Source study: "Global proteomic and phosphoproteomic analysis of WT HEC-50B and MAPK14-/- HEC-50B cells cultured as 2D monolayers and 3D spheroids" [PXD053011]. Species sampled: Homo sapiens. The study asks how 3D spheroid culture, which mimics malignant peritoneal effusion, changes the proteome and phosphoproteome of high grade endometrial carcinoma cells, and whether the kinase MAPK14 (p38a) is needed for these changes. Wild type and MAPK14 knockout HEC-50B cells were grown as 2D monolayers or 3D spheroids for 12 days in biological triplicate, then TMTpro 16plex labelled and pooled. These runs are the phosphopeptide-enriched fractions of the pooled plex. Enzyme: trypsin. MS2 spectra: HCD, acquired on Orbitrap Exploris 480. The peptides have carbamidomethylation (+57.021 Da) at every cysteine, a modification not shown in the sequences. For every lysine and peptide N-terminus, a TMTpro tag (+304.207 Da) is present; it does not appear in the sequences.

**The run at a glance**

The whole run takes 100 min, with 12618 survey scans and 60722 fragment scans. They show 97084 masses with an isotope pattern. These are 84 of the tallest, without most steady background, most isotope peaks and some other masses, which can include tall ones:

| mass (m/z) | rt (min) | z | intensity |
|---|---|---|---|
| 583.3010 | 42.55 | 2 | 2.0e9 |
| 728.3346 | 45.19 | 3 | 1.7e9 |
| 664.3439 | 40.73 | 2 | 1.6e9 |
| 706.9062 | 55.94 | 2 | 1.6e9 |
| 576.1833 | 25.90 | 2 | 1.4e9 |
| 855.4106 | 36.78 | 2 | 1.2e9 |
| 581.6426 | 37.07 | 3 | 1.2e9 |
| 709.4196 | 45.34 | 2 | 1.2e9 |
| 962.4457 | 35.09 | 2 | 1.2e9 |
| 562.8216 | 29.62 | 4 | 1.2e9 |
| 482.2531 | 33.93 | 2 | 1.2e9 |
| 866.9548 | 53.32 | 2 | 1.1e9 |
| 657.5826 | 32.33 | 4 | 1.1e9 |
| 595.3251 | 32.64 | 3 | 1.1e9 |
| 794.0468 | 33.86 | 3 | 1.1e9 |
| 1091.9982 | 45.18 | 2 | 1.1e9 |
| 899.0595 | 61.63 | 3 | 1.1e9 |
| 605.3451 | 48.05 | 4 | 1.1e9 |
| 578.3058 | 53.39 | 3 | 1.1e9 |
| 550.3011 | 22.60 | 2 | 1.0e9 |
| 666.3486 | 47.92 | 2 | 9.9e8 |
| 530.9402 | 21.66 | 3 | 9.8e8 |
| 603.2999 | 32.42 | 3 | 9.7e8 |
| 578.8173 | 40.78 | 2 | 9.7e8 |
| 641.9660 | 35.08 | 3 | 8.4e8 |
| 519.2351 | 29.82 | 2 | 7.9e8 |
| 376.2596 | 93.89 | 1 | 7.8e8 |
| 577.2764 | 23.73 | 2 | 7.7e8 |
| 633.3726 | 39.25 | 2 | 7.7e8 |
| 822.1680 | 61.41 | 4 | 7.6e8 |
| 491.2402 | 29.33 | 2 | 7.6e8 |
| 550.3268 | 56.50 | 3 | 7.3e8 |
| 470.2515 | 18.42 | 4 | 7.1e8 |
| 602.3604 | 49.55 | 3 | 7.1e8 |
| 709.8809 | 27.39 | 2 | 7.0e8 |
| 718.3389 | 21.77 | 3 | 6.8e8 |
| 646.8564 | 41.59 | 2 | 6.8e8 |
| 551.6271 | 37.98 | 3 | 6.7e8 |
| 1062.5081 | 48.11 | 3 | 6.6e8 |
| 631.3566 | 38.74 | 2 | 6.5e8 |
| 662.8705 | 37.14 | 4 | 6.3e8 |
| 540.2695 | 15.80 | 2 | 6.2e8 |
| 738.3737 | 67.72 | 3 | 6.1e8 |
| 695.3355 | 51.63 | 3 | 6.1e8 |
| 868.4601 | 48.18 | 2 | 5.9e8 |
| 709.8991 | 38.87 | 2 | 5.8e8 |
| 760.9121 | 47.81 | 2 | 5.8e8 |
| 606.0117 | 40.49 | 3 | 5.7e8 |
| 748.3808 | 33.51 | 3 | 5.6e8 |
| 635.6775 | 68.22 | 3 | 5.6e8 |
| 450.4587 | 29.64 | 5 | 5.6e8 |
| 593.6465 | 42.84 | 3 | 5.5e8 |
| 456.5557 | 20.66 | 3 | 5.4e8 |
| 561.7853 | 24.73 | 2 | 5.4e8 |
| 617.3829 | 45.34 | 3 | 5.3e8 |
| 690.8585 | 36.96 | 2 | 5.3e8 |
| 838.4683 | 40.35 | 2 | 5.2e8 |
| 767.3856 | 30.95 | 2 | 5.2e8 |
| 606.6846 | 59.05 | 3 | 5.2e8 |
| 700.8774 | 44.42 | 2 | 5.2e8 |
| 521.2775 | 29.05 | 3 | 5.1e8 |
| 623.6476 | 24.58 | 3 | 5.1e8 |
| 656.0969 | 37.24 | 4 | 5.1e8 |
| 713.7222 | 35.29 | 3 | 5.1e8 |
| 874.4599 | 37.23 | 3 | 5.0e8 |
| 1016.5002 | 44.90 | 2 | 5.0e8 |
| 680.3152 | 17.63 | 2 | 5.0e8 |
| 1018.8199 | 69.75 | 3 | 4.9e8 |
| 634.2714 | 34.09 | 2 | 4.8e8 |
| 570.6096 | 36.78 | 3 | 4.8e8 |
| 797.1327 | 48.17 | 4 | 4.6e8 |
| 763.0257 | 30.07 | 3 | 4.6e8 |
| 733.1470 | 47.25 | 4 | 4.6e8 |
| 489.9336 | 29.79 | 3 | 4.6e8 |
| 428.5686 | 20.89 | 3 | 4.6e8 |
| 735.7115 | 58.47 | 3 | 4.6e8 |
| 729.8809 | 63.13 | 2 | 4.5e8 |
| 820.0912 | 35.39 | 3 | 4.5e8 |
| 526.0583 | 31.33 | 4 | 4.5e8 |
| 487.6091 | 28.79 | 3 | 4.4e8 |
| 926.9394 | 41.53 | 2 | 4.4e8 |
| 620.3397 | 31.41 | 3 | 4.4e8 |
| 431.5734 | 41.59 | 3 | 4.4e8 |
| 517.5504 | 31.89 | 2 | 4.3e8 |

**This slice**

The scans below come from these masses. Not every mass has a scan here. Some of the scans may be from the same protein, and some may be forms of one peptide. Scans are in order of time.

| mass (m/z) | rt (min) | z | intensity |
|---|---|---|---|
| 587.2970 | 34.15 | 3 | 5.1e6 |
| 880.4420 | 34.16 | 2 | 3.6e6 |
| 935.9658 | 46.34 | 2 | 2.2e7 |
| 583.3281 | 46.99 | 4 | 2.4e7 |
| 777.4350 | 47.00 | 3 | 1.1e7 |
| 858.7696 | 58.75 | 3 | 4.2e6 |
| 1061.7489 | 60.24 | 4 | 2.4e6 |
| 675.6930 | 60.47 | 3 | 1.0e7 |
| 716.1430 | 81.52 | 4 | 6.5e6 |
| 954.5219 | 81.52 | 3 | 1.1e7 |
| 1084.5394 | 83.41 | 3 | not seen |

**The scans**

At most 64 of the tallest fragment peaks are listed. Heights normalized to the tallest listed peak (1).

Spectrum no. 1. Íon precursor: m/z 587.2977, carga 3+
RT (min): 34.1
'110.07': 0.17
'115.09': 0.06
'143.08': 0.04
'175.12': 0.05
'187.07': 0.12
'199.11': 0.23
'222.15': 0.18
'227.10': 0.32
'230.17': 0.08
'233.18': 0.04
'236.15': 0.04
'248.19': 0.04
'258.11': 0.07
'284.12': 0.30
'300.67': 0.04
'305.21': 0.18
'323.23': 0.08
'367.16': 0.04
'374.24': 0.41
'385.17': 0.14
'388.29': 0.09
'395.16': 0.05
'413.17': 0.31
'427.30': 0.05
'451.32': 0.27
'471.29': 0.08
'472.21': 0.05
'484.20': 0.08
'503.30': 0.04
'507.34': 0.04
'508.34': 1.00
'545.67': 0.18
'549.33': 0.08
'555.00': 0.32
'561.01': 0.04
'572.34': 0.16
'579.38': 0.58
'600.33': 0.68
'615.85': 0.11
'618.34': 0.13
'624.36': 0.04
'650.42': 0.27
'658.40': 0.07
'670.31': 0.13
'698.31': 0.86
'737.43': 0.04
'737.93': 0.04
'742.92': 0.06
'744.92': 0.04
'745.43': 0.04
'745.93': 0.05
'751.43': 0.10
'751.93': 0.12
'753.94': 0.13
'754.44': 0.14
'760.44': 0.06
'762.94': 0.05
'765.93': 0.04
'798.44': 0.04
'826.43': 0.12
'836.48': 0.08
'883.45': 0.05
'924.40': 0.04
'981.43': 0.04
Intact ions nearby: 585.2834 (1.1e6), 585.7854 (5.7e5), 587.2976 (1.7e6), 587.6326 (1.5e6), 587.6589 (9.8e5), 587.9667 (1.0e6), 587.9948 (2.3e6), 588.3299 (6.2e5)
Fragment annotation: [(451.32, "y1 +K"), (508.34, "y2 +G"), (579.38, "y3 +A"), (650.42, "y4 +A"), (836.48, "y6 +GE"), (472.21, "b1 +S[Phospho]"), (698.31, "b3 +PE"), (924.40, "b5 +PE"), (981.43, "b6 +G"), (471.29, "b2-H3PO4"), (600.33, "b3-H3PO4"), (826.43, "b5-H3PO4"), (883.45, "b6-H3PO4"), (670.31, "a3"), (115.09, "internal AA-CO"), (143.08, "internal AA"), (187.07, "internal EG"), (199.11, "internal PE-CO"), (227.10, "internal PE"), (258.11, "internal GEA"), (284.12, "internal PEG"), (413.17, "internal EPEG"), (484.20, "internal PEGEA"), (305.21, "intact tag")]
Proposed peptide: S[Phospho]PEPEGEAAGK
Chance of being right: 99%
Source protein: Interferon regulatory factor 2-binding protein 1 (IRF2BP1, Q8IU81)

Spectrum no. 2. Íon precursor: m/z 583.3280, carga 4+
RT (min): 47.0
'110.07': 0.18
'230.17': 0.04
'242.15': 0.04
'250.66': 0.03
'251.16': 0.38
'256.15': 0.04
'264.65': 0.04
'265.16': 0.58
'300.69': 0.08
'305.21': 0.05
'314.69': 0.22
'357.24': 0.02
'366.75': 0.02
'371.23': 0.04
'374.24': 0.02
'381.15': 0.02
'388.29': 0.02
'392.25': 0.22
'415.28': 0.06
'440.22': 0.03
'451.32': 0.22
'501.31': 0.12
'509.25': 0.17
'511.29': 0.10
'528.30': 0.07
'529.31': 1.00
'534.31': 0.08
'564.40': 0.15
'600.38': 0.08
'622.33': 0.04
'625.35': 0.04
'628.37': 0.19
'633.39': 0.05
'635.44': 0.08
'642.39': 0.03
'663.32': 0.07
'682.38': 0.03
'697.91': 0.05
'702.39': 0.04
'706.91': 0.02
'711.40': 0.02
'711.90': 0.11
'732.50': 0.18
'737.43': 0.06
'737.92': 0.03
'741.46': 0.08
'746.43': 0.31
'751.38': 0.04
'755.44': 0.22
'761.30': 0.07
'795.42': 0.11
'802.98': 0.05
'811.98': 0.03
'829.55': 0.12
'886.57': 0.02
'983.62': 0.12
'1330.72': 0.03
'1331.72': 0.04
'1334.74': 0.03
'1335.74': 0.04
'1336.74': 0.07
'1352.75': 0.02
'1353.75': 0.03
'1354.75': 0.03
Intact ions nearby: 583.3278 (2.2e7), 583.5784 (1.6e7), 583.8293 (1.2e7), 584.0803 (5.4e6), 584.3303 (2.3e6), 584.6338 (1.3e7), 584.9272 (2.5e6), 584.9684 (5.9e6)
Fragment annotation: [(451.32, "y1 +K"), (564.40, "y2 +L"), (635.44, "y3 +A"), (732.50, "y4 +P"), (366.75, "y4++"), (829.55, "y5 +P"), (415.28, "y5++"), (886.57, "y6 +G"), (983.62, "y7 +P"), (682.38, "y10++ +GRS[Phospho]"), (795.42, "y12++ +PE"), (392.25, "b1 +S"), (529.31, "b2 +H"), (265.16, "b2++"), (628.37, "b3 +V"), (314.69, "b3++"), (741.46, "b4 +L"), (371.23, "b4++"), (751.38, "b11++"), (633.39, "y10-H3PO4++"), (697.91, "y11-H3PO4++"), (746.43, "y12-H3PO4++"), (802.98, "y13-H3PO4++"), (511.29, "b2-H2O"), (256.15, "b2-H2O++"), (625.35, "b9-H3PO4++"), (702.39, "b11-H3PO4++"), (501.31, "a2"), (600.38, "a3"), (440.22, "internal PEGR"), (110.07, "H immonium"), (305.21, "intact tag")]
Proposed peptide: SHVLPEGRS[Phospho]PGPPALK
Chance of being right: 99%
Source protein: Interferon regulatory factor 2-binding protein 1 (IRF2BP1, Q8IU81)

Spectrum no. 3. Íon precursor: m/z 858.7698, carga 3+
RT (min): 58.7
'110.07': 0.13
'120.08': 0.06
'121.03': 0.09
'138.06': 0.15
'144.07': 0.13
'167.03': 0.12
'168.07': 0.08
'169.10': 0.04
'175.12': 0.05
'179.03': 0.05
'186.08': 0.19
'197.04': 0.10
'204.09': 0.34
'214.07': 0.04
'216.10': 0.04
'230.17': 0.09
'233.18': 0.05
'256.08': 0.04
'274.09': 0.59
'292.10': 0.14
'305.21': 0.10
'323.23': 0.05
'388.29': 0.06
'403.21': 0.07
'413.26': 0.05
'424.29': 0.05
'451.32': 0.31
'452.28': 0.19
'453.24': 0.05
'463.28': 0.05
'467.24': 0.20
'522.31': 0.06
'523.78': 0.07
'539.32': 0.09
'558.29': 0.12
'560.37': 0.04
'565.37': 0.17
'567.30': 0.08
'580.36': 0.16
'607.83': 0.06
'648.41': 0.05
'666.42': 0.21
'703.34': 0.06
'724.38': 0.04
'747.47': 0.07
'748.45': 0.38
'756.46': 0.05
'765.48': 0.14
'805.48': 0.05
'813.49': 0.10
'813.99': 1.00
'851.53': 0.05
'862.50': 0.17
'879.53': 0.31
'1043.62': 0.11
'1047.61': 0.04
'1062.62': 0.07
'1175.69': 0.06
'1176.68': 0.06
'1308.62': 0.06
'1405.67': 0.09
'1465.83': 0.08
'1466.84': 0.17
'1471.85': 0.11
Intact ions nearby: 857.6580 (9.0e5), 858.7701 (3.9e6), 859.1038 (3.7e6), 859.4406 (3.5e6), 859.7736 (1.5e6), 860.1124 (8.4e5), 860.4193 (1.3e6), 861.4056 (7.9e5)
Fragment annotation: [(451.32, "y1 +K"), (580.36, "y2 +E"), (748.45, "y4 +PA"), (862.50, "y5 +N"), (1062.62, "y7 +TV"), (1175.69, "y8 +I"), (452.28, "b1 +F"), (565.37, "b2 +I"), (666.42, "b3 +T"), (765.48, "b4 +V"), (879.53, "b5 +N"), (1047.61, "b7 +PA"), (648.41, "b3-H2O"), (747.47, "b4-H2O"), (424.29, "a1"), (851.53, "a5"), (138.06, "oxonium HexNAc fragment"), (144.07, "oxonium HexNAc fragment"), (168.07, "oxonium HexNAc-2H2O"), (186.08, "oxonium HexNAc-H2O"), (204.09, "oxonium HexNAc"), (274.09, "oxonium NeuAc-H2O"), (292.10, "oxonium NeuAc"), (813.99, "Y0++"), (169.10, "internal PA"), (120.08, "F immonium"), (305.21, "intact tag")]
Proposed peptide: FIT[Glycan:O-HexNAc1Hex1NeuAc2]VNPAEK
Chance of being right: 90%
Source protein: Receptor-type tyrosine-protein phosphatase gamma (PTPRG, P23470)

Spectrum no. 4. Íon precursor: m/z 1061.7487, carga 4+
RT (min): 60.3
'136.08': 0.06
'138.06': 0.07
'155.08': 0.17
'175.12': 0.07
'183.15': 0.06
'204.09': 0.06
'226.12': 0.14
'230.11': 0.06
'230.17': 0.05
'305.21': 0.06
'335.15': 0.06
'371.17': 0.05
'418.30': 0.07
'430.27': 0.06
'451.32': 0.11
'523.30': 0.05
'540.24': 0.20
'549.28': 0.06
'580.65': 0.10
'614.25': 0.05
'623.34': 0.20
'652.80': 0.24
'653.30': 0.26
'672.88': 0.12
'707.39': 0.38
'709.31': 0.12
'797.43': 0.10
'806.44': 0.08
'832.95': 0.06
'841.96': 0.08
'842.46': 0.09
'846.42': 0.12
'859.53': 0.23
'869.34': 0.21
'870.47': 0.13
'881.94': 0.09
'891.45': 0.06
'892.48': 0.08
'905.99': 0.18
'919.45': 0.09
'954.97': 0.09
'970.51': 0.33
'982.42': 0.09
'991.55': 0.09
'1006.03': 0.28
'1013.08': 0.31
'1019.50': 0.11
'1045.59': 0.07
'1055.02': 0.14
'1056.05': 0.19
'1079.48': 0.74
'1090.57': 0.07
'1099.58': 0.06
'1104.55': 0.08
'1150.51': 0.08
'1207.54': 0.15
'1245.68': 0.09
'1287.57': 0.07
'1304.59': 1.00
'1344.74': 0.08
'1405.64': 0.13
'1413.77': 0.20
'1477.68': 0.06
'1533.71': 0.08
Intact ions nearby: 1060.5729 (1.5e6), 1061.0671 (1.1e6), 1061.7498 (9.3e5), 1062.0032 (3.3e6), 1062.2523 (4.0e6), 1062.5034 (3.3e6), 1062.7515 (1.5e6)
Fragment annotation: [(175.12, "y1 +R"), (335.15, "y2 +C"), (549.28, "y4 +TL"), (709.31, "y5 +C"), (869.34, "y6 +C"), (982.42, "y7 +L"), (1079.48, "y8 +P"), (540.24, "y8++"), (1150.51, "y9 +A"), (1207.54, "y10 +G"), (1304.59, "y11 +P"), (652.80, "y11++"), (1405.64, "y12 +T"), (418.30, "b1 +L"), (859.53, "b5"), (430.27, "b5++"), (1045.59, "b7 +GE"), (523.30, "b7++"), (1245.68, "b9 +AE"), (623.34, "b9++"), (1344.74, "b10 +V"), (672.88, "b10++"), (919.45, "b15++"), (954.97, "b16++ +A"), (1019.50, "b17++ +E"), (1055.02, "b18++ +A"), (1104.55, "b19++ +V"), (1287.57, "y11-NH3"), (1413.77, "b11-H3PO4"), (707.39, "b11-H3PO4++"), (806.44, "b13-H3PO4++"), (846.42, "b13-H2O++"), (841.96, "b14-H3PO4++"), (881.94, "b14-H2O++"), (870.47, "b15-H3PO4++"), (905.99, "b16-H3PO4++"), (970.51, "b17-H3PO4++"), (1006.03, "b18-H3PO4++"), (155.08, "internal PG"), (226.12, "internal PGA"), (230.11, "internal TAG"), (371.17, "internal PLC"), (305.21, "intact tag"), (653.30, "y11++ 13C"), (842.46, "b14-H3PO4++ 13C")]
Proposed peptide: LVARN[Deamidated]GEAEVS[Phospho]PTAGAEAVSGGGSGTGATPGAPLCCTLCR
Chance of being right: 90%
Source protein: Interferon regulatory factor 2-binding protein 1 (IRF2BP1, Q8IU81)

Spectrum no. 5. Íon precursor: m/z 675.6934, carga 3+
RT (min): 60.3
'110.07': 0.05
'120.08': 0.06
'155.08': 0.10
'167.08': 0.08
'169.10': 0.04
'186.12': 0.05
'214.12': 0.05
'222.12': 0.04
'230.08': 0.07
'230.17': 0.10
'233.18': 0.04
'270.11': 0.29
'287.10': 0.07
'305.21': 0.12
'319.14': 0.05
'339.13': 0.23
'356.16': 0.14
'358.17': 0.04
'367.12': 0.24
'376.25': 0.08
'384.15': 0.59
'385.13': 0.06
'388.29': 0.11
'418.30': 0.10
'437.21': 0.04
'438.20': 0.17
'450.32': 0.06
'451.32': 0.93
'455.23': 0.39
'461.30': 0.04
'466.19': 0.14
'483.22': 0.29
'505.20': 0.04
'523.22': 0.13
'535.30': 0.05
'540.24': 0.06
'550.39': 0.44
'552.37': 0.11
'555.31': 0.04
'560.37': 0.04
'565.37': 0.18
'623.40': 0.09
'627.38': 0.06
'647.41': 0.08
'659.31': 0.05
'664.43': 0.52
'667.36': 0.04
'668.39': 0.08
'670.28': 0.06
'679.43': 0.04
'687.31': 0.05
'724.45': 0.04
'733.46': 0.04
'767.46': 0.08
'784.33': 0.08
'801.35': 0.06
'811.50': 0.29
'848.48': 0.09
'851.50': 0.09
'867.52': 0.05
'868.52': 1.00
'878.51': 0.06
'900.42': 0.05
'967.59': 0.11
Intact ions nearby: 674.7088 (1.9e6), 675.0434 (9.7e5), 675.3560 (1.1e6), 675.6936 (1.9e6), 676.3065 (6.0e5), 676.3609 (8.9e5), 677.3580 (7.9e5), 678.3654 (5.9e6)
Fragment annotation: [(451.32, "y1 +K"), (552.37, "y2 +T"), (623.40, "y3 +A"), (724.45, "y4 +T"), (418.30, "b1 +L"), (565.37, "b2 +F"), (733.46, "b4 +PA"), (848.48, "b5 +D"), (120.08, "F immonium"), (305.21, "intact tag")]
Proposed peptide: LFPADT[Phospho]SPSTATK as its M+1 isotope
Chance of being right: 90%
Source protein: Zinc finger CCHC domain-containing protein 8 (ZCCHC8, Q6NZY4)

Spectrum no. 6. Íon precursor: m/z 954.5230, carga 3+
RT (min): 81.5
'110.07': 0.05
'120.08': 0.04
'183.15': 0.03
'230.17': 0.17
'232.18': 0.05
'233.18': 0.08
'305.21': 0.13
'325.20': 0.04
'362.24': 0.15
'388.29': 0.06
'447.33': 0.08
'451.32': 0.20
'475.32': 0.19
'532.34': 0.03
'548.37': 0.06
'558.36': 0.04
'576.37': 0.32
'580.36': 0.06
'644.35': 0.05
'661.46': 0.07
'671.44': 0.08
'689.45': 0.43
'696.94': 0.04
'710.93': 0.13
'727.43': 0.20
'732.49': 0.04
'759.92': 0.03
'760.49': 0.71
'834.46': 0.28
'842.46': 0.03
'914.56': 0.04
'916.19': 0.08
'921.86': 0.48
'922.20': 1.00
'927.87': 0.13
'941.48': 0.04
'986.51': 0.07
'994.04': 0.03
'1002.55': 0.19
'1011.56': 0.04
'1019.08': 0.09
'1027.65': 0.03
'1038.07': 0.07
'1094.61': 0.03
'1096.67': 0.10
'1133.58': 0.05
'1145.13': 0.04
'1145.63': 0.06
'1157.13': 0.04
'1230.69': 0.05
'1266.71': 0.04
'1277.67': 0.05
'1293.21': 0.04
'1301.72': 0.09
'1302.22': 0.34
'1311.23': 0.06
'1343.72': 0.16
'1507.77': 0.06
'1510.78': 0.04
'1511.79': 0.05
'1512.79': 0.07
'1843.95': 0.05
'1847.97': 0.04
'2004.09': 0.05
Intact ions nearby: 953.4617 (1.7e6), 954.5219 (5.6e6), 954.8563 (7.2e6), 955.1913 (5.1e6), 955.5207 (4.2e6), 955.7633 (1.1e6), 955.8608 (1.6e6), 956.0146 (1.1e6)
Fragment annotation: [(451.32, "y1 +K"), (580.36, "y2 +E"), (727.43, "y3 +F"), (842.46, "y4 +D"), (986.51, "y6 +GS"), (1133.58, "y7 +F"), (1343.72, "y9 +PL"), (834.46, "y12++ +PAR"), (362.24, "b1 +G"), (475.32, "b2 +L"), (576.37, "b3 +T"), (689.45, "b4 +L"), (760.49, "b5 +A"), (914.56, "b7 +PG"), (1027.65, "b8 +L"), (759.92, "b12++"), (2004.09, "y16-H3PO4"), (1002.55, "y16-H3PO4++"), (1038.07, "y17-H3PO4++"), (1094.61, "y18-H3PO4++"), (1145.13, "y19-H3PO4++"), (558.36, "b3-H2O"), (671.44, "b4-H2O"), (1096.67, "b9-H3PO4"), (710.93, "b12-H3PO4++"), (1019.08, "b18-H3PO4++"), (1157.13, "b20-H3PO4++"), (447.33, "a2"), (548.37, "a3"), (661.46, "a4"), (732.49, "a5"), (921.86, "precursor-H3PO4+++"), (325.20, "internal PAR"), (120.08, "F immonium"), (305.21, "intact tag"), (922.20, "precursor-H3PO4+++ 13C"), (1145.63, "y19-H3PO4++ 13C")]
Proposed peptide: GLTLAPGLS[Phospho]PARPLFGSDFEK
Chance of being right: 99%
Source protein: Interferon regulatory factor 2-binding protein 1 (IRF2BP1, Q8IU81)

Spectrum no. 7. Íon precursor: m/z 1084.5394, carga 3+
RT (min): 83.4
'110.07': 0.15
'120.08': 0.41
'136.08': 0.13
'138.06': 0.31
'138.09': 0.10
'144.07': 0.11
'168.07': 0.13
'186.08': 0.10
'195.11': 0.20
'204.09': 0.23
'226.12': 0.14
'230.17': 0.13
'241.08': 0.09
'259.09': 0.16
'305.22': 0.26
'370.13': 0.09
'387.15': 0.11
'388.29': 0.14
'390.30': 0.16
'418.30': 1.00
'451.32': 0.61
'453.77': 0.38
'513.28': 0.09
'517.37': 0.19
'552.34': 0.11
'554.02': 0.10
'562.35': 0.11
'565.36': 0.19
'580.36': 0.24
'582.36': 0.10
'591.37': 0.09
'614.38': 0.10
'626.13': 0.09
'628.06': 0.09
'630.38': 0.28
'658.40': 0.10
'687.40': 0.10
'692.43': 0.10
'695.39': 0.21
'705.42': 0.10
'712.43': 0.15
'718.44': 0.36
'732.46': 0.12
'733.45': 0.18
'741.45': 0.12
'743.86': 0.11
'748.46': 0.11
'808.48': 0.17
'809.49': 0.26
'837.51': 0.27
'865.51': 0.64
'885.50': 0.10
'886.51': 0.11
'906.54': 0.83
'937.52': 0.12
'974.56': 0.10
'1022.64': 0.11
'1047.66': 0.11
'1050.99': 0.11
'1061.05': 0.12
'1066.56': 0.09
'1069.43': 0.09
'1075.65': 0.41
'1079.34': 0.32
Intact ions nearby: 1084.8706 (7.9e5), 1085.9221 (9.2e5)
Fragment annotation: [(451.32, "y1 +K"), (580.36, "y2 +E"), (695.39, "y3 +D"), (808.48, "y4 +I"), (937.52, "y5 +E"), (1066.56, "y6 +E"), (418.30, "b1 +L"), (517.37, "b2 +V"), (718.44, "b5 +GSG"), (865.51, "b6 +F"), (1075.65, "b8 +PL"), (562.35, "y2-H2O"), (390.30, "a1"), (1047.66, "a8"), (120.08, "F immonium"), (305.22, "intact tag")]
Proposed peptide: LVGSGFPLPSS[Phospho]DLDDSLTEEIDEK
Chance of being right: 25%
Also possible: LVGSGFPLPSSDLDDS[Phospho]LTEEIDEK [25%]; LVGSGFPLPS[Phospho]SDLDDSLTEEIDEK [20%]; LVGSGFPLPSSDLDDSLT[Phospho]EEIDEK [15%]
Same sequence; the site is what is uncertain.
Source protein: Myb/SANT-like DNA-binding domain-containing protein 4 (MSANTD4, Q8NCY6)

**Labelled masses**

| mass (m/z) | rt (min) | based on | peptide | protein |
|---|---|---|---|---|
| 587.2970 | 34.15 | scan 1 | S[Phospho]PEPEGEAAGK | IRF2BP1 |
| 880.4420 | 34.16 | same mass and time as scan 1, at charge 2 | S[Phospho]PEPEGEAAGK | IRF2BP1 |
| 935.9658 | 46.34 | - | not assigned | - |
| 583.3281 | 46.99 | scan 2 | SHVLPEGRS[Phospho]PGPPALK | IRF2BP1 |
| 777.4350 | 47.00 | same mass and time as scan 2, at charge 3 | SHVLPEGRS[Phospho]PGPPALK | IRF2BP1 |
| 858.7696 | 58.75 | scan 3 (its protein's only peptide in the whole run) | FIT[Glycan:O-HexNAc1Hex1NeuAc2]VNPAEK | PTPRG (rests on one peptide) |
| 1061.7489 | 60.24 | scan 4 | LVARN[Deamidated]GEAEVS[Phospho]PTAGAEAVSGGGSGTGATPGAPLCCTLCR | IRF2BP1 |
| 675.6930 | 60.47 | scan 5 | LFPADT[Phospho]SPSTATK as its M+1 isotope | ZCCHC8 |
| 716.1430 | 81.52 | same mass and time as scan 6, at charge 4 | GLTLAPGLS[Phospho]PARPLFGSDFEK | IRF2BP1 |
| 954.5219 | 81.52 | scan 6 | GLTLAPGLS[Phospho]PARPLFGSDFEK | IRF2BP1 |
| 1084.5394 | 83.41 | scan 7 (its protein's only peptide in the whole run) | LVGSGFPLPSS[Phospho]DLDDSLTEEIDEK (site uncertain) | MSANTD4 (rests on one peptide) |

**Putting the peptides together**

- Scans 1, 2, 4 and 6: 4 peptides of Interferon regulatory factor 2-binding protein 1 (IRF2BP1, Q8IU81). These scans cover residues 58-73, 178-198, 384-394 and 468-507 of its 584 residues.